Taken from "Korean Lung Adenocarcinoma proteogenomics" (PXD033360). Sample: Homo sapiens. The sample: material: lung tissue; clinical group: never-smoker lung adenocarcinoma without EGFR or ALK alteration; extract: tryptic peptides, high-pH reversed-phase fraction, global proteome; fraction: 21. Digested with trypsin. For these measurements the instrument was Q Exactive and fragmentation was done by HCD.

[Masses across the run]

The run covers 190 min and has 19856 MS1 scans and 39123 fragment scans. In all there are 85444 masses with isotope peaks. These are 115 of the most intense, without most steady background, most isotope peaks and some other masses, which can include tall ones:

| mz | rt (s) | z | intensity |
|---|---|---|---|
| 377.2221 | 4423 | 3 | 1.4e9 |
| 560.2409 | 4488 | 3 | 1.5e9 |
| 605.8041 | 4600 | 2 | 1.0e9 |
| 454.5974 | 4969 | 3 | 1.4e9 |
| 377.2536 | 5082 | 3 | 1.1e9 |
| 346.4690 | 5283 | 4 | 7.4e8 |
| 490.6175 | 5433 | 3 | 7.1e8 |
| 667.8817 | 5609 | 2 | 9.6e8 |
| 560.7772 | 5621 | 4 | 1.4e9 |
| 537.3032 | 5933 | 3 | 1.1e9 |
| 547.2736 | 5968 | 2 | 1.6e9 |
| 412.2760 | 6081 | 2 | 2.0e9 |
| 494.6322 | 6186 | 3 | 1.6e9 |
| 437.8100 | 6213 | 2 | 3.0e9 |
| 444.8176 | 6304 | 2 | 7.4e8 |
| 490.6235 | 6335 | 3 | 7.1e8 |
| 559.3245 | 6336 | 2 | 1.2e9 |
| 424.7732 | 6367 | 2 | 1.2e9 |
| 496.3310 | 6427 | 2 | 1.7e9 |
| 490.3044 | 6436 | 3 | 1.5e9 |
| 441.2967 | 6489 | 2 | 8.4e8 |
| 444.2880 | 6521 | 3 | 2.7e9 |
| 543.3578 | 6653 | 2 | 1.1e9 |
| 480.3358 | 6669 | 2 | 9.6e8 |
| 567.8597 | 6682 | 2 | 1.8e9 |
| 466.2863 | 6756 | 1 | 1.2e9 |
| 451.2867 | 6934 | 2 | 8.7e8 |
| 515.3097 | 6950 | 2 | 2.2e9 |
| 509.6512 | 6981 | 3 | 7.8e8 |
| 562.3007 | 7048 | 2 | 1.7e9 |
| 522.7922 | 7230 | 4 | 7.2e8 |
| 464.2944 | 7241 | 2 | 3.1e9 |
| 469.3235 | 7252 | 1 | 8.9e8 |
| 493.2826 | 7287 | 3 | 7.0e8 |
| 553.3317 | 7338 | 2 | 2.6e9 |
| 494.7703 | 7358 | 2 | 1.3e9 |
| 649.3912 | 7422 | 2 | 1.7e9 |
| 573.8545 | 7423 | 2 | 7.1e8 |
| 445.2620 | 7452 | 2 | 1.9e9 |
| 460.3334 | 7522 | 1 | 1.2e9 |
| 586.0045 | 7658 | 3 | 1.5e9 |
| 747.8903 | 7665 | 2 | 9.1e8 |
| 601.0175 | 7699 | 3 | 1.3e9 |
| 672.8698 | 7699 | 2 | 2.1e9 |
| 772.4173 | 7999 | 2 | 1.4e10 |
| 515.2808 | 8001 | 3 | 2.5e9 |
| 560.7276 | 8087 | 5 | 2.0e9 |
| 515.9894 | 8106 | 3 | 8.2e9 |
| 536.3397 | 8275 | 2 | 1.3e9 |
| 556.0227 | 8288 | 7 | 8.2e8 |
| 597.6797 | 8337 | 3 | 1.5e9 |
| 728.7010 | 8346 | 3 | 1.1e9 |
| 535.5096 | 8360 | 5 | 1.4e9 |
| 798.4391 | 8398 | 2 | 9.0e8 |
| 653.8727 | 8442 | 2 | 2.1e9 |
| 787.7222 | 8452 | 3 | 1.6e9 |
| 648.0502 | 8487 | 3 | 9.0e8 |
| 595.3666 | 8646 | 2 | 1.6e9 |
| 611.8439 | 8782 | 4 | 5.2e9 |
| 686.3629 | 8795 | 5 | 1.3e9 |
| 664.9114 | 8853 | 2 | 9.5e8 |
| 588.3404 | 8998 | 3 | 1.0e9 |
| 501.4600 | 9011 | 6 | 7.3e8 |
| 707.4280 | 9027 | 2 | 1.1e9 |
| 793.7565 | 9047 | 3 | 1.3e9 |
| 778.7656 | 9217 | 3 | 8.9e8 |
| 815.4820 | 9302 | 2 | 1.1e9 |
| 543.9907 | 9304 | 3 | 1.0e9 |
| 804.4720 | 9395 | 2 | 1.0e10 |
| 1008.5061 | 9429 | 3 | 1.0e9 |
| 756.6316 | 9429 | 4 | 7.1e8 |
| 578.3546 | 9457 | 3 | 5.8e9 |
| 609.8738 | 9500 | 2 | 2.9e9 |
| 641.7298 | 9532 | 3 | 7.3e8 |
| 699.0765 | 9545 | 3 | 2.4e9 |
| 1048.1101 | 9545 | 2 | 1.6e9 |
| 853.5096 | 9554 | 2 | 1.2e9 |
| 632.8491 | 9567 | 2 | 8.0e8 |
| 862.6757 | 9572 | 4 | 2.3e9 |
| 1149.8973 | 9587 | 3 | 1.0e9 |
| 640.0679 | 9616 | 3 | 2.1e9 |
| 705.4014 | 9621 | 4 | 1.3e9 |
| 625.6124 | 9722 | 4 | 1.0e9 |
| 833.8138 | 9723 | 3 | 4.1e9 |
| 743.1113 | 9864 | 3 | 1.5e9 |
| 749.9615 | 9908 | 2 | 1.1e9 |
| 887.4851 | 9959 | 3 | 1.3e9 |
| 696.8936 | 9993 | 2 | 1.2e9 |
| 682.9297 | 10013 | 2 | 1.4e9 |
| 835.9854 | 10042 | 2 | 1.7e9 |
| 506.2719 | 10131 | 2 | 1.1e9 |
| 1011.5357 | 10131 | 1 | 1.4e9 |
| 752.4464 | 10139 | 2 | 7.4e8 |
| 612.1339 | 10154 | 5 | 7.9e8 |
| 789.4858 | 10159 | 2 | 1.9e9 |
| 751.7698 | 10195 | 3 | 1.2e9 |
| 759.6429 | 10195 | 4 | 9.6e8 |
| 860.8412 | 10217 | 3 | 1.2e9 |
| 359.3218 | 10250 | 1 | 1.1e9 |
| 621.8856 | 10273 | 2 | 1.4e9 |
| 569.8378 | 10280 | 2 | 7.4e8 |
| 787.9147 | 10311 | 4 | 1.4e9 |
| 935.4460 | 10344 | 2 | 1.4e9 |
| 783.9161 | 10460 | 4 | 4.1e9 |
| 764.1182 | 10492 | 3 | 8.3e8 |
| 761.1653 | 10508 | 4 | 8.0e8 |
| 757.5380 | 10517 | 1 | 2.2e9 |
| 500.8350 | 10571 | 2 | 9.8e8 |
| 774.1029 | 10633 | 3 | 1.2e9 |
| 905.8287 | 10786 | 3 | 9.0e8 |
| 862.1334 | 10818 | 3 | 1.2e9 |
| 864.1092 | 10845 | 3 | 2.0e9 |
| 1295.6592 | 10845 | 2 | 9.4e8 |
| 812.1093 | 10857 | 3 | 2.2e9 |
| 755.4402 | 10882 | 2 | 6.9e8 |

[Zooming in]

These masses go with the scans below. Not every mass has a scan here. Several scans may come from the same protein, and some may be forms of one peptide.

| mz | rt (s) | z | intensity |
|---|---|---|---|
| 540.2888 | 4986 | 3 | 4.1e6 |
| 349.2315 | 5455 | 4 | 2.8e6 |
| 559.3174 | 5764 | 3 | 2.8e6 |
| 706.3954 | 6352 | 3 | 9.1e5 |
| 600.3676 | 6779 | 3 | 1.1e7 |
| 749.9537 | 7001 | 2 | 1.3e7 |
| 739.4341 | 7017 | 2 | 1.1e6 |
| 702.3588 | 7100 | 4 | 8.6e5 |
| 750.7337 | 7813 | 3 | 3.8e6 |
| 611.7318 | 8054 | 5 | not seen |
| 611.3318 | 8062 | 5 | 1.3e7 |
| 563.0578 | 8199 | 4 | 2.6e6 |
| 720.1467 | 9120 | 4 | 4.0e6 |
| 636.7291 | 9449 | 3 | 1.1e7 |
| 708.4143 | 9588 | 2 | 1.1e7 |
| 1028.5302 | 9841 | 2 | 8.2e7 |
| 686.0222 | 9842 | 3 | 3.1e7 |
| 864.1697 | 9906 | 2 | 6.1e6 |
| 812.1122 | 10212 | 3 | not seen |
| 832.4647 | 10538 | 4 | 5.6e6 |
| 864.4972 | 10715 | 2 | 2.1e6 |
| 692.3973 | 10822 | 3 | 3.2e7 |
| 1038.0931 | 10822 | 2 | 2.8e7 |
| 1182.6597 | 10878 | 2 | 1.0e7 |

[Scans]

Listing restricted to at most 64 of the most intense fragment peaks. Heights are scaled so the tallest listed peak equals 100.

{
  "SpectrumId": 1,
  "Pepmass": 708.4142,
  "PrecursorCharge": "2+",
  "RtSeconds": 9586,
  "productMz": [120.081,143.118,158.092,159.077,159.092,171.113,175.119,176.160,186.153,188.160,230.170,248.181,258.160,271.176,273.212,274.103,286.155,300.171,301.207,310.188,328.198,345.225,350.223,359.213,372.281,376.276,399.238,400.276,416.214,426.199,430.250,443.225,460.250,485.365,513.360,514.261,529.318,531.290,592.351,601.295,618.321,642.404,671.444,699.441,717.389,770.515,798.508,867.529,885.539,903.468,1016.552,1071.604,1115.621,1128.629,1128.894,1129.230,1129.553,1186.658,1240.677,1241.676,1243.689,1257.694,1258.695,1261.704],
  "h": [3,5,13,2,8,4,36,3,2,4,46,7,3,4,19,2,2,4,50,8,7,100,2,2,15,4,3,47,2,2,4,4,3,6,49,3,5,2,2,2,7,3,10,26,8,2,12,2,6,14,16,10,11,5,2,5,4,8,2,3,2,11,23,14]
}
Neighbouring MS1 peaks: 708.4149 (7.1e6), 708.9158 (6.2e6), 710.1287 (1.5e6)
Proposed peptides: {"(+229.16)-AVLWVSADGLR": "confident"}
Explained peaks:
* 175.12 = y1
* 345.23 = y3
* 460.25 = y4
* 531.29 = y5
* 618.32 = y6
* 717.39 = y7
* 903.47 = y8
* 1016.55 = y9
* 1115.62 = y10
* 301.21 = b1
* 400.28 = b2
* 513.36 = b3
* 699.44 = b4
* 798.51 = b5
* 885.54 = b6
* 1071.60 = b8
* 1128.63 = b9
* 158.09 = y1-17
* 271.18 = y2-17
* 328.20 = y3-17
* 443.23 = y4-17
* 514.26 = y5-17
* 601.30 = y6-17
* 867.53 = b6-18
* 273.21 = a1
* 372.28 = a2
* 485.37 = a3
* 671.44 = a4
* 770.52 = a5
* 143.12 = int. GL-28
* 159.08 = int. SA
* 171.11 = int. GL
* 258.16 = int. WV-28
* 274.10 = int. SAD
* 286.16 = int. WV
* 300.17 = int. LW
* 399.24 = int. VLW
* 159.09 = immonium W
* 230.17 = intact tag

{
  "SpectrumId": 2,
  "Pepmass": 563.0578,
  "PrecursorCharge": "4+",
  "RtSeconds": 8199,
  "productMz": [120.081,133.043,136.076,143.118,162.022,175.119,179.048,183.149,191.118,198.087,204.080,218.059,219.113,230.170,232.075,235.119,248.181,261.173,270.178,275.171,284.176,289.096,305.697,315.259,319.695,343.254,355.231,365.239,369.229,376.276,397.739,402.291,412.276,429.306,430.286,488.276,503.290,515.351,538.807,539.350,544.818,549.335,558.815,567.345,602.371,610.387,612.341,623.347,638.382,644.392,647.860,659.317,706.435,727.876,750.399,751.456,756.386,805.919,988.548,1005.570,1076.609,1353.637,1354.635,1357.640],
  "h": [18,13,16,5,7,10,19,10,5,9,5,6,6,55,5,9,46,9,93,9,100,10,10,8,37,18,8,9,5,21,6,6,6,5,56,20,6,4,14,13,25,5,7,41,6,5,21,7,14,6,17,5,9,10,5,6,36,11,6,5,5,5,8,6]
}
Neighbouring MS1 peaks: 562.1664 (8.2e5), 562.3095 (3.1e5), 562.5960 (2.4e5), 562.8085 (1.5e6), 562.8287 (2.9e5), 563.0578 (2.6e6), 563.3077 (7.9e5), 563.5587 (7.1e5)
Proposed peptides: {"(+229.16)-LSHAVGC(+57.02)AFAAC(+57.02)LERK(+229.16) selected as M+1": "confident"}
Explained peaks:
* 376.28 = y1
* 1005.57 = y6
* 503.29 = y6^2
* 1076.61 = y7
* 538.81 = y7^2
* 612.34 = y8^2
* 647.86 = y9^2
* 727.88 = y10^2
* 756.39 = y11^2
* 805.92 = y12^2
* 343.25 = b1
* 430.29 = b2
* 567.35 = b3
* 284.18 = b3^2
* 638.38 = b4
* 319.70 = b4^2
* 369.23 = b5^2
* 397.74 = b6^2
* 515.35 = y2-17
* 644.39 = y3-17
* 988.55 = y6-17
* 412.28 = b2-18
* 549.34 = b3-18
* 275.17 = b3-18^2
* 315.26 = a1
* 402.29 = a2
* 539.35 = a3
* 610.39 = a4
* 191.12 = int. AF-28
* 204.08 = int. C(+57.02)A-28
* 218.06 = int. GC(+57.02)
* 219.11 = int. AF
* 232.08 = int. C(+57.02)A
* 289.10 = int. GC(+57.02)A
* 120.08 = immonium F
* 133.04 = immonium C(cam)
* 230.17 = intact tag

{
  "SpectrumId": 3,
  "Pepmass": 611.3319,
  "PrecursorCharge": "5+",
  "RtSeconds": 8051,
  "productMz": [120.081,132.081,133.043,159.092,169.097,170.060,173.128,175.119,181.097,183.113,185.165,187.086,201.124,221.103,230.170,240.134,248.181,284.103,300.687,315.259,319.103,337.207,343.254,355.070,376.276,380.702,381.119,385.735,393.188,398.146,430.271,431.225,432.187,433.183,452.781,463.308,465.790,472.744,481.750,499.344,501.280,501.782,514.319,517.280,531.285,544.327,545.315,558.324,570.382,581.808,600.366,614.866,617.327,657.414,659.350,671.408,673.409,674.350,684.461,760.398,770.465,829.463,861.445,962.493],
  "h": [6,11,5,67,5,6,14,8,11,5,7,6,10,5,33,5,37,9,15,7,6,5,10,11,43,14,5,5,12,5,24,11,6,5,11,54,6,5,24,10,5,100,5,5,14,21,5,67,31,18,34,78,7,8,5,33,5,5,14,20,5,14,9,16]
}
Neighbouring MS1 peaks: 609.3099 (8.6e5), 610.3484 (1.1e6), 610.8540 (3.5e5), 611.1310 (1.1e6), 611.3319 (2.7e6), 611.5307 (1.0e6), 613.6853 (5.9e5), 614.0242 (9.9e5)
Proposed peptides: {"(+229.16)-IVGAPM(+15.99)HDLLLWNNATVTTC(+57.02)HSK(+229.16)": "probable"}
Explained peaks:
* 376.28 = y1
* 463.31 = y2
* 600.37 = y3
* 300.69 = y3^2
* 760.40 = y4
* 380.70 = y4^2
* 861.45 = y5
* 431.23 = y5^2
* 962.49 = y6
* 481.75 = y6^2
* 531.29 = y7^2
* 581.81 = y8^2
* 617.33 = y9^2
* 674.35 = y10^2
* 343.25 = b1
* 499.34 = b3
* 570.38 = b4
* 472.74 = y6-18^2
* 315.26 = a1
* 133.04 = immonium C(cam)
* 159.09 = immonium W
* 230.17 = intact tag

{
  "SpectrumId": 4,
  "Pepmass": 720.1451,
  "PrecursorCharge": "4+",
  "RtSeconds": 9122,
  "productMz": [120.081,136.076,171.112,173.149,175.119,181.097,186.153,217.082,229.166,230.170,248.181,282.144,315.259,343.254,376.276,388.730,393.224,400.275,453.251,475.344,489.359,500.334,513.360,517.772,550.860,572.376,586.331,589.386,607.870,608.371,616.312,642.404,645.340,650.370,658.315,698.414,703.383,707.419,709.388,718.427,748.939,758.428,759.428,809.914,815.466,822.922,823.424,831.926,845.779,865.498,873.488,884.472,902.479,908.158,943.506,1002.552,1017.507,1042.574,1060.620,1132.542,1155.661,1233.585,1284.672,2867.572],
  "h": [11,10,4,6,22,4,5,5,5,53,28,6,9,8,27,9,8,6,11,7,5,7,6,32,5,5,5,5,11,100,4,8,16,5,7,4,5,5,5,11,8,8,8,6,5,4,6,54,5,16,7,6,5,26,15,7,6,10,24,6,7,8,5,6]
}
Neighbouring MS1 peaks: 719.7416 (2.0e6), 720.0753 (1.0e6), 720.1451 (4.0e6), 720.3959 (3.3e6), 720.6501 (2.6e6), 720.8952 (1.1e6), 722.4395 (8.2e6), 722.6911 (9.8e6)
Proposed peptides: {"(+229.16)-LGIEK(+229.16)TDPTTLTDEEINRFAR": "confident"}
Explained peaks:
* 175.12 = y1
* 393.22 = y3
* 388.73 = y6^2
* 453.25 = y7^2
* 517.77 = y8^2
* 831.93 = y14^2
* 845.78 = y20^3
* 343.25 = b1
* 400.28 = b2
* 513.36 = b3
* 642.40 = b4
* 500.33 = b5^2
* 550.86 = b6^2
* 608.37 = b7^2
* 707.42 = b9^2
* 759.43 = y6-17
* 1017.51 = y8-17
* 1132.54 = y9-17
* 1233.59 = y10-17
* 822.92 = y14-18^2
* 698.41 = b9-18^2
* 748.94 = b10-18^2
* 315.26 = a1
* 171.11 = int. GI
* 217.08 = int. TD
* 703.38 = int. EK(+229.16)TD
* 120.08 = immonium F
* 230.17 = intact tag
* 823.42 = y14-18^2 13C

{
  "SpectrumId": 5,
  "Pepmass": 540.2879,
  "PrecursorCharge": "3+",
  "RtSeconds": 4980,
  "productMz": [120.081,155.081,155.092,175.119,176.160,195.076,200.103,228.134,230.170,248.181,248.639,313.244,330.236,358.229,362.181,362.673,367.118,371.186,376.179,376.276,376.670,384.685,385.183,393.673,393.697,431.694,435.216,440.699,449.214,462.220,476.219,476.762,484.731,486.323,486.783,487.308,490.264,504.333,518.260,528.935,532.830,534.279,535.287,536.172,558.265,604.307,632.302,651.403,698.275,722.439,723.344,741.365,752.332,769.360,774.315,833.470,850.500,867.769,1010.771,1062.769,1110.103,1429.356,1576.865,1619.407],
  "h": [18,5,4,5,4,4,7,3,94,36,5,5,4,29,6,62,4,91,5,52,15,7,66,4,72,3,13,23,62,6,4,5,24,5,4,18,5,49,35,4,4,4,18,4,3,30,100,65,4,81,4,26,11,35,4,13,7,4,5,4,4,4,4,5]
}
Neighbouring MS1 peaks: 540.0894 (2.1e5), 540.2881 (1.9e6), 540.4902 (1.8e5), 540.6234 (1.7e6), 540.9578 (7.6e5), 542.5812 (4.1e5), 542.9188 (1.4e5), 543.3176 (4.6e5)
Proposed peptides: {"(+229.16)-QC(+57.02)NHQAFQK(+229.16)": "confident"}
Explained peaks:
* 376.28 = y1
* 504.33 = y2
* 651.40 = y3
* 722.44 = y4
* 850.50 = y5
* 358.23 = b1
* 518.26 = b2
* 632.30 = b3
* 769.36 = b4
* 385.18 = b4^2
* 449.21 = b5^2
* 484.73 = b6^2
* 558.27 = b7^2
* 486.32 = y2-18
* 487.31 = y2-17
* 833.47 = y5-17
* 752.33 = b4-17
* 376.18 = b4-18^2
* 376.67 = b4-17^2
* 440.70 = b5-17^2
* 476.22 = b6-17^2
* 330.24 = a1
* 490.26 = a2
* 604.31 = a3
* 741.37 = a4
* 200.10 = int. QA
* 120.08 = immonium F
* 230.17 = intact tag

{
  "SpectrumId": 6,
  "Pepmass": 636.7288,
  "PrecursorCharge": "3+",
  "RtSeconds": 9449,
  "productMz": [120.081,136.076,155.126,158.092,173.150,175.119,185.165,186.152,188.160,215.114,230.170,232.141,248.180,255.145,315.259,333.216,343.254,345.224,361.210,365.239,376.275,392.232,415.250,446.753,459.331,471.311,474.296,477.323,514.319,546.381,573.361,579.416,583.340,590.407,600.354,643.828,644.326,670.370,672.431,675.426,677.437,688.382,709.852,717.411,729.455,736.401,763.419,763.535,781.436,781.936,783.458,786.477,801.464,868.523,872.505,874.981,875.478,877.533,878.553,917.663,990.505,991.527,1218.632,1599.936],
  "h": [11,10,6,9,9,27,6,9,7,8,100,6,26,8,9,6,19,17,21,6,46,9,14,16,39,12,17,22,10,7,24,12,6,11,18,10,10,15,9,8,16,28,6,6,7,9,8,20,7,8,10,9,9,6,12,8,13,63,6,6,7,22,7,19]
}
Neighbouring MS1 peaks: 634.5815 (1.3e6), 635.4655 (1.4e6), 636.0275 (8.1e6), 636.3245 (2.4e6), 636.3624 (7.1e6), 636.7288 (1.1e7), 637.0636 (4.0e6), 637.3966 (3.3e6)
Proposed peptides: {"(+229.16)-LQEYLDAIK(+229.16)K(+229.16)": "confident"}
Explained peaks:
* 376.28 = y1
* 459.33 = y4^2
* 343.25 = b1
* 471.31 = b2
* 600.35 = b3
* 763.42 = b4
* 991.53 = b6
* 315.26 = a1
* 136.08 = immonium Y
* 230.17 = intact tag

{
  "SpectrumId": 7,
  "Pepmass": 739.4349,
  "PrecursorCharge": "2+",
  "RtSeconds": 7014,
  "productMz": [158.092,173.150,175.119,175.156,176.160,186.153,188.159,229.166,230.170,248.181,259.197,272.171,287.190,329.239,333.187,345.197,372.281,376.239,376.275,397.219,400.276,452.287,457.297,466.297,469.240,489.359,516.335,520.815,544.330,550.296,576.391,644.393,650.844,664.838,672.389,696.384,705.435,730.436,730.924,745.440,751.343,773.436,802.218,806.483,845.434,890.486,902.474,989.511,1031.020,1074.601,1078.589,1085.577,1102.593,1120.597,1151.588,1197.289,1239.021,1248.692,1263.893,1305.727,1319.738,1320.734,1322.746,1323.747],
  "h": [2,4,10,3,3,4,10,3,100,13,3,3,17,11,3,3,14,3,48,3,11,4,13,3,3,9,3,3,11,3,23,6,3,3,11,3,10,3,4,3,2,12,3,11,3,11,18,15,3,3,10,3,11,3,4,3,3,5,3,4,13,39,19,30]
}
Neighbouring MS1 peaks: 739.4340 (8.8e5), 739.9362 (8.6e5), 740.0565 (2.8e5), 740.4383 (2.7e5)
Proposed peptides: {"(+229.16)-GLGSQTESLK(+229.16)": "confident"}
Explained peaks:
* 376.28 = y1
* 489.36 = y2
* 576.39 = y3
* 705.44 = y4
* 806.48 = y5
* 1078.59 = y8
* 287.19 = b1
* 400.28 = b2
* 457.30 = b3
* 544.33 = b4
* 672.39 = b5
* 773.44 = b6
* 902.47 = b7
* 989.51 = b8
* 1102.59 = b9
* 1085.58 = b9-17
* 259.20 = a1
* 372.28 = a2
* 516.34 = a4
* 644.39 = a5
* 745.44 = a6
* 1074.60 = a9
* 730.44 = prec-18^2
* 730.92 = prec-17^2
* 230.17 = intact tag

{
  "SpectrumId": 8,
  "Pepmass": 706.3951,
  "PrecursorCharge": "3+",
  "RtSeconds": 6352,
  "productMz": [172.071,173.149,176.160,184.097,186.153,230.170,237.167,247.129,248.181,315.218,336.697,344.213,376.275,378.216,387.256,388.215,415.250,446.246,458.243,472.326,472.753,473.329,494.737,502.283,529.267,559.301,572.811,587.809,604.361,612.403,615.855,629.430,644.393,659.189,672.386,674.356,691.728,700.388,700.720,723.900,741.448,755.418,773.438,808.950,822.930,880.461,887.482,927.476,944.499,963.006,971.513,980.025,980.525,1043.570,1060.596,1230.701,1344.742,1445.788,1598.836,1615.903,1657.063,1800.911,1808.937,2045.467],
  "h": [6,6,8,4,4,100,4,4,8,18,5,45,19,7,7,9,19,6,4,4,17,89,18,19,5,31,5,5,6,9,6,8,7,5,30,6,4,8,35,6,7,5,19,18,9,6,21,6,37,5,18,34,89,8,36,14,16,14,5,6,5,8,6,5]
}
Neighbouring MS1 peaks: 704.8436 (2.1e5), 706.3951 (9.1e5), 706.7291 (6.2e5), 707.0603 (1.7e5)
Proposed peptides: {"(+229.16)-NASGLTNGLSSQERPK(+229.16)": "confident"}
Explained peaks:
* 376.28 = y1
* 473.33 = y2
* 237.17 = y2^2
* 629.43 = y3
* 315.22 = y3^2
* 1060.60 = y7
* 1230.70 = y9
* 615.86 = y9^2
* 1344.74 = y10
* 1445.79 = y11
* 1615.90 = y13
* 344.21 = b1
* 415.25 = b2
* 502.28 = b3
* 559.30 = b4
* 672.39 = b5
* 773.44 = b6
* 887.48 = b7
* 944.50 = b8
* 822.93 = b14^2
* 612.40 = y3-17
* 741.45 = y4-17
* 1043.57 = y7-17
* 755.42 = b6-18
* 927.48 = b8-17
* 387.26 = a2
* 644.39 = a5
* 700.39 = prec-18^3
* 700.72 = prec-17^3
* 172.07 = int. NG
* 230.17 = intact tag

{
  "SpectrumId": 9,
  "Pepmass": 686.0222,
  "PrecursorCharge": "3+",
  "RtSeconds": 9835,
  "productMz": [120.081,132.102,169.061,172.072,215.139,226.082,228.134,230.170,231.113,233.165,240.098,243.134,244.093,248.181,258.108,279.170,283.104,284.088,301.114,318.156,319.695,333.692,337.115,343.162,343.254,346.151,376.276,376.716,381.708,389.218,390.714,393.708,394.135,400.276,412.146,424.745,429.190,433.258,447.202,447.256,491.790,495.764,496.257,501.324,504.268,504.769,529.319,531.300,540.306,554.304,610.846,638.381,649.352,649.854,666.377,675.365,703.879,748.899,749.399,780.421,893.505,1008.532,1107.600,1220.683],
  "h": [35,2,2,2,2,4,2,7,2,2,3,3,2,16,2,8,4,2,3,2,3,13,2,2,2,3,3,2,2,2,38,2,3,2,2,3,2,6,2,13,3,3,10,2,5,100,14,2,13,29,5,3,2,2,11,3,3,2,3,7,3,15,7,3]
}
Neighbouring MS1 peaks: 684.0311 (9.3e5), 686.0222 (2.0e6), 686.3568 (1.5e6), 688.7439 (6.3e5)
Proposed peptides: {"(+229.16)-LGEHNIDVLEGNEQFI": "confident"}
Explained peaks:
* 132.10 = y1
* 279.17 = y2
* 343.25 = b1
* 400.28 = b2
* 529.32 = b3
* 666.38 = b4
* 333.69 = b4^2
* 780.42 = b5
* 390.71 = b5^2
* 893.51 = b6
* 447.26 = b6^2
* 1008.53 = b7
* 504.77 = b7^2
* 1107.60 = b8
* 554.30 = b8^2
* 1220.68 = b9
* 610.85 = b9^2
* 675.37 = b10^2
* 703.88 = b11^2
* 389.22 = y3-18
* 381.71 = b5-18^2
* 495.76 = b7-18^2
* 496.26 = b7-17^2
* 501.32 = a3
* 638.38 = a4
* 172.07 = int. GN
* 215.14 = int. LE-28
* 226.08 = int. NE-18
* 228.13 = int. NI
* 240.10 = int. EQ-18
* 243.13 = int. LE
* 244.09 = int. NE
* 258.11 = int. EQ
* 283.10 = int. EGN-18
* 301.11 = int. EGN
* 343.16 = int. NID
* 120.08 = immonium F
* 230.17 = intact tag

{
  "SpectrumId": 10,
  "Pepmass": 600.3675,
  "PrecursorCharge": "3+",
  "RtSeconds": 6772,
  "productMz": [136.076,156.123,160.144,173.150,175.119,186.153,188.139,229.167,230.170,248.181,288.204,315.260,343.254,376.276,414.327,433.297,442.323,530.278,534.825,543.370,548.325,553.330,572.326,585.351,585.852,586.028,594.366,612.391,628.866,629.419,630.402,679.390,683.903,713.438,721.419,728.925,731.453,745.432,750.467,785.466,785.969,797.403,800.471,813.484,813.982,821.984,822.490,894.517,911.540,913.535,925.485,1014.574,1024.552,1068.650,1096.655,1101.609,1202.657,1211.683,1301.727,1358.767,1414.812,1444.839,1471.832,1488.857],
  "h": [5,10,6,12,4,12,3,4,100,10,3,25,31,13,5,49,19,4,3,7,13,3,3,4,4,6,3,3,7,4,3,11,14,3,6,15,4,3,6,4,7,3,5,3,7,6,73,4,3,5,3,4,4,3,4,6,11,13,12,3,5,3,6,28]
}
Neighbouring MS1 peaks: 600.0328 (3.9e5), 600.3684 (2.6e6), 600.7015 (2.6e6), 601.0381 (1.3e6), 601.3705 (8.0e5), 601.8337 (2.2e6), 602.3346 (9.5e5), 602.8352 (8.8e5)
Proposed peptides: {"(+229.16)-IVTSTYK(+229.16)DGK(+229.16)": "confident"}
Explained peaks:
* 376.28 = y1
* 433.30 = y2
* 548.33 = y3
* 1068.65 = y5
* 534.83 = y5^2
* 585.35 = y6^2
* 628.87 = y7^2
* 679.39 = y8^2
* 728.93 = y9^2
* 343.25 = b1
* 442.32 = b2
* 543.37 = b3
* 630.40 = b4
* 731.45 = b5
* 894.52 = b6
* 683.90 = b8^2
* 612.39 = b4-18
* 713.44 = b5-18
* 315.26 = a1
* 414.33 = a2
* 594.37 = prec-18^3
* 136.08 = immonium Y
* 230.17 = intact tag
* 585.85 = y6^2 13C

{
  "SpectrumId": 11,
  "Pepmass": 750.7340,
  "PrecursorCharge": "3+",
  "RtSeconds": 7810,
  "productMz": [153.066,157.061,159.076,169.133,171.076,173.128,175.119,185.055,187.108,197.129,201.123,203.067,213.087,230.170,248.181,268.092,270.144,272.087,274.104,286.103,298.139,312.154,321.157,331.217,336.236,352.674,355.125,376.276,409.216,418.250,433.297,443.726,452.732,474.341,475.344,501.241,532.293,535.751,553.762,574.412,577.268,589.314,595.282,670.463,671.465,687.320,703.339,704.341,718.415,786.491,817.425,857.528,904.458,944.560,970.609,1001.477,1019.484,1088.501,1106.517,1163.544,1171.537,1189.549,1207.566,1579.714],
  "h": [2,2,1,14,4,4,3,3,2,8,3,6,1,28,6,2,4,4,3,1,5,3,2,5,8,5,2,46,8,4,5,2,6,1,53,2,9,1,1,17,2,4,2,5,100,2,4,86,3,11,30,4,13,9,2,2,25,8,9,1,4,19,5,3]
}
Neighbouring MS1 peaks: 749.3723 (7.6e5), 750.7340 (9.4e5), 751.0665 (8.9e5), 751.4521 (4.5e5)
Proposed peptides: {"(+229.16)-TSNGDLSDSTVSADPVVK(+229.16)": "confident"}
Explained peaks:
* 376.28 = y1
* 475.34 = y2
* 574.41 = y3
* 671.47 = y4
* 336.24 = y4^2
* 786.49 = y5
* 857.53 = y6
* 944.56 = y7
* 331.22 = b1
* 418.25 = b2
* 532.29 = b3
* 589.31 = b4
* 704.34 = b5
* 817.43 = b6
* 904.46 = b7
* 1019.48 = b8
* 1106.52 = b9
* 1207.57 = b10
* 1579.71 = b14
* 687.32 = b5-17
* 1001.48 = b8-18
* 1088.50 = b9-18
* 1189.55 = b10-18
* 159.08 = int. SA
* 169.13 = int. PV-28
* 173.13 = int. LS-28
* 185.06 = int. SD-18
* 187.11 = int. VS
* 197.13 = int. PV
* 201.12 = int. LS
* 203.07 = int. SD
* 213.09 = int. DP
* 274.10 = int. SAD
* 312.15 = int. DPV
* 230.17 = intact tag

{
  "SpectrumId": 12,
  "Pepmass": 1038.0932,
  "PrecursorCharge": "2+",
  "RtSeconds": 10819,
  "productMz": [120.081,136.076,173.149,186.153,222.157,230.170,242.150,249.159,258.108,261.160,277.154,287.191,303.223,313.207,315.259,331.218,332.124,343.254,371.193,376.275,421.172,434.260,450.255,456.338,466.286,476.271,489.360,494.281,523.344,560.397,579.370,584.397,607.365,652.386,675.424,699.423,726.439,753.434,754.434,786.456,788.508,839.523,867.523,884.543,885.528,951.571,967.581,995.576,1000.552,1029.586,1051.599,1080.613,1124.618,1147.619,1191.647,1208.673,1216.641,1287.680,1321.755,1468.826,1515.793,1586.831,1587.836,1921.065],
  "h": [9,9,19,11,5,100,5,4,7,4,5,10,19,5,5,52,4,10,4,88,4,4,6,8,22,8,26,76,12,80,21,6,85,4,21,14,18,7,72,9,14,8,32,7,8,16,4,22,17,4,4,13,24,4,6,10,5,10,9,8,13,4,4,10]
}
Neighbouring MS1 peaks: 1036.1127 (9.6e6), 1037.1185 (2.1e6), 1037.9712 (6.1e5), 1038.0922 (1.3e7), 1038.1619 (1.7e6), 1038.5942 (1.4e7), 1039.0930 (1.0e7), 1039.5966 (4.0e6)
Proposed peptides: {"(+229.16)-TYLFLQEYLDAIK(+229.16)": "confident"}
Explained peaks:
* 376.28 = y1
* 489.36 = y2
* 560.40 = y3
* 675.42 = y4
* 788.51 = y5
* 951.57 = y6
* 1080.61 = y7
* 1208.67 = y8
* 1321.76 = y9
* 1468.83 = y10
* 331.22 = b1
* 494.28 = b2
* 607.37 = b3
* 754.43 = b4
* 867.52 = b5
* 995.58 = b6
* 1124.62 = b7
* 1287.68 = b8
* 1515.79 = b10
* 1586.83 = b11
* 1191.65 = y8-17
* 476.27 = b2-18
* 303.22 = a1
* 466.29 = a2
* 579.37 = a3
* 726.44 = a4
* 839.52 = a5
* 967.58 = a6
* 1029.59 = prec-17^2
* 242.15 = int. LQ
* 249.16 = int. YL-28
* 258.11 = int. QE
* 261.16 = int. LF
* 277.15 = int. YL
* 371.19 = int. LQE
* 421.17 = int. QEY
* 120.08 = immonium F
* 136.08 = immonium Y
* 230.17 = intact tag
* 1587.84 = b11 13C

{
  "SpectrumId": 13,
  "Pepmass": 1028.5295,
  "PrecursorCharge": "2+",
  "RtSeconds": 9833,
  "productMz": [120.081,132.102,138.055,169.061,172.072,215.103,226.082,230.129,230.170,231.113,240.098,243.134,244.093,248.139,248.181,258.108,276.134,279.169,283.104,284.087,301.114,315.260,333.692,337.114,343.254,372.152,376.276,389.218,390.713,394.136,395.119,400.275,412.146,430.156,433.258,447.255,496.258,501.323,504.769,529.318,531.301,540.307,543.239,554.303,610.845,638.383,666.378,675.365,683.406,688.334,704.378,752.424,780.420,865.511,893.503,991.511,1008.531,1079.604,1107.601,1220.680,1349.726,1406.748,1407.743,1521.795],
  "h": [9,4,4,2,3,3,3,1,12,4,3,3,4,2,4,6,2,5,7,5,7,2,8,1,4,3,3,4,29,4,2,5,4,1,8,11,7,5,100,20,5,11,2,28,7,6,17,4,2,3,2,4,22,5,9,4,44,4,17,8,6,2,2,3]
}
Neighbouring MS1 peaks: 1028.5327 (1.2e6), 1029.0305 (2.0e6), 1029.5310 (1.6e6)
The same neutral mass as scan 9, in a different charge state and at about the same time. Recurring here: that scan's b7, b8, b8^2, b9, b9^2, b10^2, y1 and y2.
Proposed peptides: {"(+229.16)-LGEHNIDVLEGNEQFI": "confident"}
Explained peaks:
* 132.10 = y1
* 279.17 = y2
* 343.25 = b1
* 400.28 = b2
* 529.32 = b3
* 666.38 = b4
* 780.42 = b5
* 893.50 = b6
* 1008.53 = b7
* 1107.60 = b8
* 554.30 = b8^2
* 1220.68 = b9
* 610.85 = b9^2
* 1349.73 = b10
* 675.37 = b10^2
* 1406.75 = b11
* 389.22 = y3-18
* 991.51 = b7-17
* 315.26 = a1
* 501.32 = a3
* 638.38 = a4
* 752.42 = a5
* 865.51 = a6
* 1079.60 = a8
* 172.07 = int. GN
* 215.10 = int. DV
* 226.08 = int. NE-18
* 240.10 = int. EQ-18
* 243.13 = int. LE
* 244.09 = int. NE
* 248.14 = int. QF-28
* 258.11 = int. EQ
* 276.13 = int. QF
* 283.10 = int. EGN-18
* 301.11 = int. EGN
* 372.15 = int. NEQ
* 430.16 = int. EGNE
* 120.08 = immonium F
* 230.17 = intact tag
* 1407.74 = b11 13C

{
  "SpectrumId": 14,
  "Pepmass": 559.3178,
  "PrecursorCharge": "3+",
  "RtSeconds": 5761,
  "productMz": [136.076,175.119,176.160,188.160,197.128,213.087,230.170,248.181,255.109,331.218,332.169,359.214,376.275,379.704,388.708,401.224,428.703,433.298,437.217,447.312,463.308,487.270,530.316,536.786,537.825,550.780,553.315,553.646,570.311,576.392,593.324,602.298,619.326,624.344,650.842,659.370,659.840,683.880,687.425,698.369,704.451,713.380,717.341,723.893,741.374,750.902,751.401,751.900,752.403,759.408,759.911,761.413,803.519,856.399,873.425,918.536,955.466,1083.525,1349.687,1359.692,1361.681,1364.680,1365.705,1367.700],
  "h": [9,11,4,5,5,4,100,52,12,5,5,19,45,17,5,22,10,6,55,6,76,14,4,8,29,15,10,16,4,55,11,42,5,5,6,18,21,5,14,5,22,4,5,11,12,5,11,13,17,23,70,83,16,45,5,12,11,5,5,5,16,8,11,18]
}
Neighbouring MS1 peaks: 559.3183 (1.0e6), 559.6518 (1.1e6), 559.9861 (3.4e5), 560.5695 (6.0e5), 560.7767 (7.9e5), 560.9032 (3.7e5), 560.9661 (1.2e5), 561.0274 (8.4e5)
Proposed peptides: {"(+229.16)-EQDRDVQLSK(+229.16)": "confident"}
Explained peaks:
* 376.28 = y1
* 463.31 = y2
* 576.39 = y3
* 704.45 = y4
* 803.52 = y5
* 537.83 = y7^2
* 659.37 = y9^2
* 359.21 = b1
* 487.27 = b2
* 602.30 = b3
* 379.70 = b4^2
* 873.43 = b5
* 437.22 = b5^2
* 550.78 = b7^2
* 650.84 = b9^2
* 687.43 = y4-17
* 741.37 = b4-17
* 856.40 = b5-17
* 428.70 = b5-17^2
* 955.47 = b6-17
* 1083.53 = b7-17
* 331.22 = a1
* 553.32 = prec-18^3
* 553.65 = prec-17^3
* 230.17 = intact tag

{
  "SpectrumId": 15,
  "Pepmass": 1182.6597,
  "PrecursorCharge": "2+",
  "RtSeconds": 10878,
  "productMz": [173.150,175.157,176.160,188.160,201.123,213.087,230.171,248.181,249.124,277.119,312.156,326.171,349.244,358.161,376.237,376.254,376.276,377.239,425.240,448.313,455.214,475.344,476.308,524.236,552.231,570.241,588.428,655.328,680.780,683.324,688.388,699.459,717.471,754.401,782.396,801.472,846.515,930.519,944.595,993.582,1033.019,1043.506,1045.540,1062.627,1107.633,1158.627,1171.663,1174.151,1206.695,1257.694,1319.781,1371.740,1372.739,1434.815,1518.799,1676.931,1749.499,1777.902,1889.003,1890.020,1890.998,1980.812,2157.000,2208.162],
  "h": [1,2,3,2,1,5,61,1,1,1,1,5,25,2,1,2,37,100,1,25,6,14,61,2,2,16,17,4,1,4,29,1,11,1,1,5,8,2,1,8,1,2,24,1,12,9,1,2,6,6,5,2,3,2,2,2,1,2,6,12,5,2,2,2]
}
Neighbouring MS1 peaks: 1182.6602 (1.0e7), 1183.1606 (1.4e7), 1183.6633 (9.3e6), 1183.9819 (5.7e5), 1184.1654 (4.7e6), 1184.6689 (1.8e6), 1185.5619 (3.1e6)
Proposed peptides: {"(+229.16)-FVPDLEDIVNFEELVK(+229.16)": "confident"}
Explained peaks:
* 376.28 = y1
* 475.34 = y2
* 588.43 = y3
* 717.47 = y4
* 846.52 = y5
* 993.58 = y6
* 1107.63 = y7
* 1206.70 = y8
* 1319.78 = y9
* 1434.82 = y10
* 1676.93 = y12
* 1889.00 = y14
* 377.24 = b1
* 476.31 = b2
* 688.39 = b4
* 801.47 = b5
* 930.52 = b6
* 1045.54 = b7
* 1158.63 = b8
* 1257.69 = b9
* 1371.74 = b10
* 1518.80 = b11
* 699.46 = y4-18
* 349.24 = a1
* 448.31 = a2
* 1174.15 = prec-17^2
* 213.09 = int. PD
* 249.12 = int. FE-28
* 277.12 = int. FE
* 312.16 = int. VPD
* 326.17 = int. PDL
* 358.16 = int. DLE
* 425.24 = int. VPDL
* 455.21 = int. PDLE
* 570.24 = int. PDLED
* 683.32 = int. PDLEDI
* 230.17 = intact tag
* 1372.74 = b10 13C
* 1890.02 = y14 13C

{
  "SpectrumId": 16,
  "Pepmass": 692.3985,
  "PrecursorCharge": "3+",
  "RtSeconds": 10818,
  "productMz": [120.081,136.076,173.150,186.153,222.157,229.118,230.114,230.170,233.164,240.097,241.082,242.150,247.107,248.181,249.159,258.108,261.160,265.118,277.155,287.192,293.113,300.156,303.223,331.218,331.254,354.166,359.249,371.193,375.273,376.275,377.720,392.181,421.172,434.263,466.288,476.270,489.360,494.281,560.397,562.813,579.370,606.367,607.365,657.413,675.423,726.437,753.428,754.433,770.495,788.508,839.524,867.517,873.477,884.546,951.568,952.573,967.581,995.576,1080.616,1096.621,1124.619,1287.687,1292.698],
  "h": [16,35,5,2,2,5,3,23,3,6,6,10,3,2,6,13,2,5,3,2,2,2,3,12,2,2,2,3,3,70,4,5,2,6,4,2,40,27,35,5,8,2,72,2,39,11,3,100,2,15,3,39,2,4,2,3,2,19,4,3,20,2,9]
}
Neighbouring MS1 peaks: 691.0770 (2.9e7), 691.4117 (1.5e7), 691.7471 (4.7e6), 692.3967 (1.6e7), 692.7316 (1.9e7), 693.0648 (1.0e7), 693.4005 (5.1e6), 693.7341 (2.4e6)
Same neutral mass as scan 12, in a different charge state and at about the same time. The peaks in common include that scan's b8, y1, y2, y3, y4, y5, y6 and y7.
Proposed peptides: {"(+229.16)-TYLFLQEYLDAIK(+229.16)": "confident"}
Explained peaks:
* 376.28 = y1
* 489.36 = y2
* 560.40 = y3
* 675.42 = y4
* 788.51 = y5
* 951.57 = y6
* 1080.62 = y7
* 331.22 = b1
* 494.28 = b2
* 607.37 = b3
* 754.43 = b4
* 867.52 = b5
* 995.58 = b6
* 1124.62 = b7
* 1287.69 = b8
* 359.25 = y1-17
* 657.41 = y4-18
* 770.50 = y5-18
* 476.27 = b2-18
* 303.22 = a1
* 466.29 = a2
* 579.37 = a3
* 726.44 = a4
* 839.52 = a5
* 967.58 = a6
* 1096.62 = a7
* 229.12 = int. LD
* 230.11 = int. QE-28
* 233.16 = int. LF-28
* 240.10 = int. QE-18
* 242.15 = int. LQ
* 249.16 = int. YL-28
* 258.11 = int. QE
* 261.16 = int. LF
* 265.12 = int. EY-28
* 277.16 = int. YL
* 293.11 = int. EY
* 300.16 = int. LDA
* 371.19 = int. LQE
* 392.18 = int. YLD
* 421.17 = int. QEY
* 120.08 = immonium F
* 136.08 = immonium Y
* 230.17 = intact tag
* 952.57 = y6 13C

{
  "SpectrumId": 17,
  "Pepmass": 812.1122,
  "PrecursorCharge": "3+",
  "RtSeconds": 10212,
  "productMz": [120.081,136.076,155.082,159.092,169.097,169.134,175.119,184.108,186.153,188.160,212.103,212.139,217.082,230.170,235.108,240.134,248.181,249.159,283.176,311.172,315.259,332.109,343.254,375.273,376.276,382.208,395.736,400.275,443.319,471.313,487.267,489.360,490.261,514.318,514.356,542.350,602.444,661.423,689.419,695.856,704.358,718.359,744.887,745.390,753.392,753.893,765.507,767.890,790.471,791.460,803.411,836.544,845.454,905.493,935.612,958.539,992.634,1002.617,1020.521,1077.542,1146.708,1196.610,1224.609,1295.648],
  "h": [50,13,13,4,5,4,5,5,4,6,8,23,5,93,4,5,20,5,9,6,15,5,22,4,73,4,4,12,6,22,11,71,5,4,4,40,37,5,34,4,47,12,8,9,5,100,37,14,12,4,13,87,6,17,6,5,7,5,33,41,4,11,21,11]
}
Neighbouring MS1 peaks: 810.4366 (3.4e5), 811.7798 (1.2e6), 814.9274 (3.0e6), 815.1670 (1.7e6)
Proposed peptides: {"(+229.16)-IGAAFTDDGFAM(+15.99)GVAYILK(+229.16)": "probable"}
Explained peaks:
* 376.28 = y1
* 489.36 = y2
* 602.44 = y3
* 765.51 = y4
* 836.54 = y5
* 935.61 = y6
* 992.63 = y7
* 343.25 = b1
* 400.28 = b2
* 471.31 = b3
* 542.35 = b4
* 689.42 = b5
* 790.47 = b6
* 905.49 = b7
* 1020.52 = b8
* 1077.54 = b9
* 1224.61 = b10
* 1295.65 = b11
* 1146.71 = y9-64
* 315.26 = a1
* 443.32 = a3
* 514.36 = a4
* 661.42 = a5
* 1196.61 = a10
* 217.08 = int. TD
* 235.11 = int. AY
* 332.11 = int. TDD
* 120.08 = immonium F
* 136.08 = immonium Y
* 230.17 = intact tag

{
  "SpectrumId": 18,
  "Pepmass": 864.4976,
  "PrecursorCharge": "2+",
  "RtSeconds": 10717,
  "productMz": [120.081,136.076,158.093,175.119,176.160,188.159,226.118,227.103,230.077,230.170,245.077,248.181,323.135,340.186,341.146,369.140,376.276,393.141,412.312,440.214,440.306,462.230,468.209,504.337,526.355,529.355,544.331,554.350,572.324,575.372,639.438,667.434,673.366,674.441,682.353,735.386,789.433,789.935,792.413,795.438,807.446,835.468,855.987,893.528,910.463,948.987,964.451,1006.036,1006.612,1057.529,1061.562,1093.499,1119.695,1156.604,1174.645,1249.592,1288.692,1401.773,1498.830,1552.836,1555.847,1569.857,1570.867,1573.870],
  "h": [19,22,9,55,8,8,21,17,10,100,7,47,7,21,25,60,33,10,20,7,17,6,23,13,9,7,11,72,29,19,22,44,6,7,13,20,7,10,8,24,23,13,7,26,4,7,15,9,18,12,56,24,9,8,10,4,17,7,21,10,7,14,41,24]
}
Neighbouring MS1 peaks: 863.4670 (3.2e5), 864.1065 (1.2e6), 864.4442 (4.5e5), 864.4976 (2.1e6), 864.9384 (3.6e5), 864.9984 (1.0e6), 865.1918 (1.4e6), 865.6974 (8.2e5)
Proposed peptides: {"(+229.16)-PLNIPELLFATDR": "confident"}
Explained peaks:
* 175.12 = y1
* 462.23 = y4
* 835.47 = y7
* 1061.56 = y9
* 1174.65 = y10
* 1288.69 = y11
* 1401.77 = y12
* 440.31 = b2
* 554.35 = b3
* 667.43 = b4
* 893.53 = b6
* 1006.61 = b7
* 1119.70 = b8
* 158.09 = y1-17
* 412.31 = a2
* 526.36 = a3
* 639.44 = a4
* 855.99 = prec-17^2
* 340.19 = int. IPE
* 120.08 = immonium F
* 230.17 = intact tag

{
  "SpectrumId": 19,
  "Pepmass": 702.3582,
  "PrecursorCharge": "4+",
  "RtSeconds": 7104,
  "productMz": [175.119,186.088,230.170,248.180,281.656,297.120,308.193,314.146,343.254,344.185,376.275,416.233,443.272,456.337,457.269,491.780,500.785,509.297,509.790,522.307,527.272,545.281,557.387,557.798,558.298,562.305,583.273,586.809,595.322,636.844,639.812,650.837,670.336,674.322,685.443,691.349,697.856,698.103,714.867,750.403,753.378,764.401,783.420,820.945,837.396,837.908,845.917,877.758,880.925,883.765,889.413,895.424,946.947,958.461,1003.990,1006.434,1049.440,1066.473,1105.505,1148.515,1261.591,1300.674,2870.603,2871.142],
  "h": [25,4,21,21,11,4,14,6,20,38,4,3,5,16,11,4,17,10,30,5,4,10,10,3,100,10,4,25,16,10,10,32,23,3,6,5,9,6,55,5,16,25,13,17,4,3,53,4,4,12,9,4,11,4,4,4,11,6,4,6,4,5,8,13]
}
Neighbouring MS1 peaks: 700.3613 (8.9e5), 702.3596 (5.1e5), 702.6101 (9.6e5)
Proposed peptides: {"(+229.16)-GERDILSN(+0.98)GQQVLVC(+57.02)SQEGSSRR selected as M+1": "probable"}
Explained peaks:
* 175.12 = y1
* 562.31 = y5
* 281.66 = y5^2
* 691.35 = y6
* 1066.47 = y9
* 583.27 = y10^2
* 639.81 = y11^2
* 753.38 = y13^2
* 845.92 = y15^2
* 946.95 = y17^2
* 416.23 = b2
* 344.19 = b4^2
* 457.27 = b6^2
* 500.79 = b7^2
* 558.30 = b8^2
* 586.81 = b9^2
* 1300.67 = b10
* 650.84 = b10^2
* 714.87 = b11^2
* 764.40 = b12^2
* 820.95 = b13^2
* 674.32 = y6-17
* 889.41 = y8-17
* 1049.44 = y9-17
* 1148.52 = y10-17
* 1261.59 = y11-17
* 670.34 = b4-17
* 783.42 = b5-17
* 491.78 = b7-18^2
* 697.86 = prec-17^4
* 186.09 = int. GQ
* 314.15 = int. GQQ
* 230.17 = intact tag
* 698.10 = prec-17^4 13C

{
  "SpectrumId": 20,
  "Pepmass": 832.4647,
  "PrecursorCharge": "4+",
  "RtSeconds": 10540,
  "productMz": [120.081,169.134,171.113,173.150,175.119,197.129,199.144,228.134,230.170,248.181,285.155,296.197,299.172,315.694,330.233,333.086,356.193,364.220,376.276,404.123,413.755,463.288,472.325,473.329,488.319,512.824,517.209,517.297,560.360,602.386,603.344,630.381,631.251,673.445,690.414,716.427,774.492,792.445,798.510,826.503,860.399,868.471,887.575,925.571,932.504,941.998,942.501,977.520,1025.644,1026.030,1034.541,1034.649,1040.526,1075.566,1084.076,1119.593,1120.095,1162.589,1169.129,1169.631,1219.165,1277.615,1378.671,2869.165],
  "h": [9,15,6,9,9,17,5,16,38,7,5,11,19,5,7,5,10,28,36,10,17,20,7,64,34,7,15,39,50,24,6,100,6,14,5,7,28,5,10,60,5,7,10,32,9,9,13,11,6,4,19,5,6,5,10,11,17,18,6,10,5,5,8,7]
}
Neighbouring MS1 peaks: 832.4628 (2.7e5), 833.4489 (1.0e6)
Proposed peptides: {"(+229.16)-M(+15.99)FGIPVVVAVNAFK(+229.16)TDTESELDLISR selected as M+1": "probable"}
Explained peaks:
* 175.12 = y1
* 488.32 = y4
* 603.34 = y5
* 716.43 = y6
* 932.50 = y8
* 1162.59 = y10
* 1277.62 = y11
* 1378.67 = y12
* 868.47 = y13^2
* 942.00 = y14^2
* 977.52 = y15^2
* 1034.54 = y16^2
* 1084.08 = y17^2
* 1119.59 = y18^2
* 1169.13 = y19^2
* 1026.03 = y16-17^2
* 1075.57 = y17-17^2
* 517.30 = b3-64
* 630.38 = b4-64
* 826.50 = b6-64
* 925.57 = b7-64
* 120.08 = immonium F
* 230.17 = intact tag
* 942.50 = y14^2 13C
* 1120.10 = y18^2 13C
* 1169.63 = y19^2 13C

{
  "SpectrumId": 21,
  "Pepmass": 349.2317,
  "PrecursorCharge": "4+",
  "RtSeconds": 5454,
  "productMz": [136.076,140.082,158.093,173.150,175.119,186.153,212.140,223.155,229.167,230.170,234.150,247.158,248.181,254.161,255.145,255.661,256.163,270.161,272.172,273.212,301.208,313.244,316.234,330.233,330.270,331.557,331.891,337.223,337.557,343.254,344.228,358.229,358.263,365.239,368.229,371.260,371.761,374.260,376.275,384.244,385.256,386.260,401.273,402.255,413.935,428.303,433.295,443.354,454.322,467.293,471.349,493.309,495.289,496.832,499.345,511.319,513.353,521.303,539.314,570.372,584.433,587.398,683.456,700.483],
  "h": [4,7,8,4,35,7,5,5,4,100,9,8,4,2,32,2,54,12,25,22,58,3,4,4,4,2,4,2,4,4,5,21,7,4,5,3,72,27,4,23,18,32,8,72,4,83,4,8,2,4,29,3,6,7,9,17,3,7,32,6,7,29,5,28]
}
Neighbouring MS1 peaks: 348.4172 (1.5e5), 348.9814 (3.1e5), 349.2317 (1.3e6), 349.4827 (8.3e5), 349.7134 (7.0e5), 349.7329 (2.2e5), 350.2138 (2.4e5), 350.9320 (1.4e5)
Proposed peptides: {"(+229.16)-ATHIK(+229.16)LPR": "confident"}
Explained peaks:
* 175.12 = y1
* 272.17 = y2
* 385.26 = y3
* 371.76 = y4^2
* 428.30 = y5^2
* 496.83 = y6^2
* 331.56 = y6^3
* 365.24 = y7^3
* 301.21 = b1
* 402.26 = b2
* 539.31 = b3
* 270.16 = b3^2
* 337.22 = b5^3
* 158.09 = y1-17
* 254.16 = y2-18
* 255.15 = y2-17
* 368.23 = y3-17
* 384.24 = b2-18
* 521.30 = b3-18
* 273.21 = a1
* 374.26 = a2
* 511.32 = a3
* 443.35 = int. IK(+229.16)-28
* 471.35 = int. IK(+229.16)
* 584.43 = int. IK(+229.16)L
* 230.17 = intact tag

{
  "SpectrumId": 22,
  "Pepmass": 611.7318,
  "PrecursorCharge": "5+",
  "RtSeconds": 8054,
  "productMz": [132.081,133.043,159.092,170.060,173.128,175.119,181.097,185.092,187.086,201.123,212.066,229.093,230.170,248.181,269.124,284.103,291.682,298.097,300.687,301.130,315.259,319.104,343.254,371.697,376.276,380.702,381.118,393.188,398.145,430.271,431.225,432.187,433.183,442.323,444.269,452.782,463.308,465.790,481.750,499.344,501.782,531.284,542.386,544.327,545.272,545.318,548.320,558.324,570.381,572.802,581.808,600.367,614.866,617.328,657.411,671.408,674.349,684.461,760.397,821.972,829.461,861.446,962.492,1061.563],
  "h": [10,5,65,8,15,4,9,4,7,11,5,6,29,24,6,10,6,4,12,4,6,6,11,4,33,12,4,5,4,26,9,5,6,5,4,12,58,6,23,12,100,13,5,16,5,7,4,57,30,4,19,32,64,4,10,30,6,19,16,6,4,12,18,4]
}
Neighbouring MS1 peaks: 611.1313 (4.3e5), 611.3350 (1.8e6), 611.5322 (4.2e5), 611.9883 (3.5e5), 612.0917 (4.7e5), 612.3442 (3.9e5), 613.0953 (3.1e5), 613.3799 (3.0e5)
Proposed peptides: {"(+229.16)-IVGAPM(+15.99)HDLLLWNNATVTTC(+57.02)HSK(+229.16) selected as M+2": "likely", "(+229.16)-IVGAP(+15.99)MHDLLLWNNATVTTC(+57.02)HSK(+229.16) selected as M+2": "unlikely"}
Explained peaks under the best match:
* 376.28 = y1
* 463.31 = y2
* 600.37 = y3
* 300.69 = y3^2
* 760.40 = y4
* 380.70 = y4^2
* 861.45 = y5
* 431.23 = y5^2
* 962.49 = y6
* 481.75 = y6^2
* 1061.56 = y7
* 531.28 = y7^2
* 581.81 = y8^2
* 617.33 = y9^2
* 674.35 = y10^2
* 343.25 = b1
* 442.32 = b2
* 499.34 = b3
* 570.38 = b4
* 291.68 = y3-18^2
* 371.70 = y4-18^2
* 572.80 = y8-18^2
* 315.26 = a1
* 542.39 = a4
* 173.13 = int. TV-28
* 201.12 = int. TV
* 229.09 = int. NN
* 298.10 = int. C(+57.02)H
* 301.13 = int. WN
* 133.04 = immonium C(cam)
* 159.09 = immonium W
* 230.17 = intact tag

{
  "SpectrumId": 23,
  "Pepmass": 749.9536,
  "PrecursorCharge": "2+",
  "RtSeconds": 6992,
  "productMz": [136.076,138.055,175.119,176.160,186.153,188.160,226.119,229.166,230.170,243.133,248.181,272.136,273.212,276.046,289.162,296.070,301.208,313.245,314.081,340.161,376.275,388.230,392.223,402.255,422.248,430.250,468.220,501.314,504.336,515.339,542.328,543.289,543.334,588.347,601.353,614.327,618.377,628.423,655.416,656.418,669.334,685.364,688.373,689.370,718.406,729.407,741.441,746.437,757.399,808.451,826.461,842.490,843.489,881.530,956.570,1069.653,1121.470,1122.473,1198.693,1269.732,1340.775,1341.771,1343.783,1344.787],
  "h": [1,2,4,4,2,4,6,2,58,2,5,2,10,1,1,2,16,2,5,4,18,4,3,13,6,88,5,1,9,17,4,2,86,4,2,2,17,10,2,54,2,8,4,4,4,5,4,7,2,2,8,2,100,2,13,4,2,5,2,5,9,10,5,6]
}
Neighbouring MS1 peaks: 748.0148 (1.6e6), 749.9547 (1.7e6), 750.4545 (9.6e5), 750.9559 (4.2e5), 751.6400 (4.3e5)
Proposed peptides: {"(+229.16)-AEIIPQNQK(+229.16)": "confident"}
Explained peaks:
* 376.28 = y1
* 504.34 = y2
* 618.38 = y3
* 746.44 = y4
* 843.49 = y5
* 422.25 = y5^2
* 956.57 = y6
* 1069.65 = y7
* 1198.69 = y8
* 301.21 = b1
* 430.25 = b2
* 543.33 = b3
* 656.42 = b4
* 881.53 = b6
* 601.35 = y3-17
* 729.41 = y4-17
* 826.46 = y5-17
* 273.21 = a1
* 402.26 = a2
* 515.34 = a3
* 628.42 = a4
* 741.44 = prec-17^2
* 226.12 = int. PQ
* 243.13 = int. EI
* 340.16 = int. PQN
* 468.22 = int. PQNQ
* 230.17 = intact tag

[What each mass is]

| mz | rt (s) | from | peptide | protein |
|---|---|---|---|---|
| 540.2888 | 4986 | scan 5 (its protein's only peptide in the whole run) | (+229.16)-QC(+57.02)NHQAFQK(+229.16) | NAXD (rests on one peptide) |
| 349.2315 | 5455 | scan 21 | (+229.16)-ATHIK(+229.16)LPR | MTHFD1 |
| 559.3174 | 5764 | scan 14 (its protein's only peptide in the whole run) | (+229.16)-EQDRDVQLSK(+229.16) | TRPT1 (rests on one peptide) |
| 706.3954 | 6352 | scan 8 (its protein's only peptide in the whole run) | (+229.16)-NASGLTNGLSSQERPK(+229.16) | PLEKHA6 (rests on one peptide) |
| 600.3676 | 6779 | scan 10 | (+229.16)-IVTSTYK(+229.16)DGK(+229.16) | CTSZ |
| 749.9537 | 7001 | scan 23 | (+229.16)-AEIIPQNQK(+229.16) | ATP5PD |
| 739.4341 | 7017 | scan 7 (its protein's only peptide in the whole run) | (+229.16)-GLGSQTESLK(+229.16) | DIP2C (rests on one peptide) |
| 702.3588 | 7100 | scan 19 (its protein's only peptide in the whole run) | (+229.16)-GERDILSN(+0.98)GQQVLVC(+57.02)SQEGSSRR selected as M+1 | NAXD (rests on one peptide) |
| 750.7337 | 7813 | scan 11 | (+229.16)-TSNGDLSDSTVSADPVVK(+229.16) | WASHC4 |
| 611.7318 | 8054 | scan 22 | (+229.16)-IVGAPM(+15.99)HDLLLWNNATVTTC(+57.02)HSK(+229.16) selected as M+2 (site uncertain) | MTHFD1 |
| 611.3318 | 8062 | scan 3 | (+229.16)-IVGAPM(+15.99)HDLLLWNNATVTTC(+57.02)HSK(+229.16) | MTHFD1 |
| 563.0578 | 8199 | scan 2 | (+229.16)-LSHAVGC(+57.02)AFAAC(+57.02)LERK(+229.16) selected as M+1 | NUMB (or a close relative) |
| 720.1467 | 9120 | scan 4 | (+229.16)-LGIEK(+229.16)TDPTTLTDEEINRFAR | MTHFD1 |
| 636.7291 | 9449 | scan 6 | (+229.16)-LQEYLDAIK(+229.16)K(+229.16) | SERPINB3 (or a close relative) |
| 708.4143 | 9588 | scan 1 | (+229.16)-AVLWVSADGLR | NUMB |
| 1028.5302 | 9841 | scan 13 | (+229.16)-LGEHNIDVLEGNEQFI | Trypsin (P00761) of Sus scrofa, a contaminant |
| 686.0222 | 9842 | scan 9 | (+229.16)-LGEHNIDVLEGNEQFI | Trypsin (P00761) of Sus scrofa, a contaminant |
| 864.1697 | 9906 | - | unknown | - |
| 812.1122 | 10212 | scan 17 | (+229.16)-IGAAFTDDGFAM(+15.99)GVAYILK(+229.16) | WASHC4 |
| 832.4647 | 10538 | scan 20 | (+229.16)-M(+15.99)FGIPVVVAVNAFK(+229.16)TDTESELDLISR selected as M+1 | MTHFD1 |
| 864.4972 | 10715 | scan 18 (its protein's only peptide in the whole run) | (+229.16)-PLNIPELLFATDR | SCFD2 (rests on one peptide) |
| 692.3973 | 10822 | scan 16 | (+229.16)-TYLFLQEYLDAIK(+229.16) | SERPINB3 |
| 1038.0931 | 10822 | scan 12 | (+229.16)-TYLFLQEYLDAIK(+229.16) | SERPINB3 |
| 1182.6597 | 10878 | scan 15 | (+229.16)-FVPDLEDIVNFEELVK(+229.16) | WASHC4 |

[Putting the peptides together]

- Scans 1 and 2: 2 peptides of Protein numb homolog (NUMB, P49757). These scans cover residues 86-96 and 154-169 of its 651 residues. 1 of the peptides could also come from a close relative.
- Scans 3, 4, 20, 21 and 22: 4 peptides of C-1-tetrahydrofolate synthase, cytoplasmic (MTHFD1, P11586). These scans cover residues 67-74, 176-198, 500-520 and 747-772 of its 935 residues.
- Scans 5 and 19: 2 peptides of ATP-dependent (S)-NAD(P)H-hydrate dehydratase (NAXD, Q8IW45). These scans cover residues 247-269 and 315-323 of its 347 residues.
- Scans 6, 12 and 16: 2 peptides of Serpin B3 (SERPINB3, P29508). These scans cover residues 112-125 of its 390 residues. 1 of the peptides could also come from a close relative.
- Scans 11, 15 and 17: 3 peptides of WASH complex subunit 4 (WASHC4, Q2M389). These scans cover residues 943-958, 1041-1059 and 1156-1173 of its 1173 residues.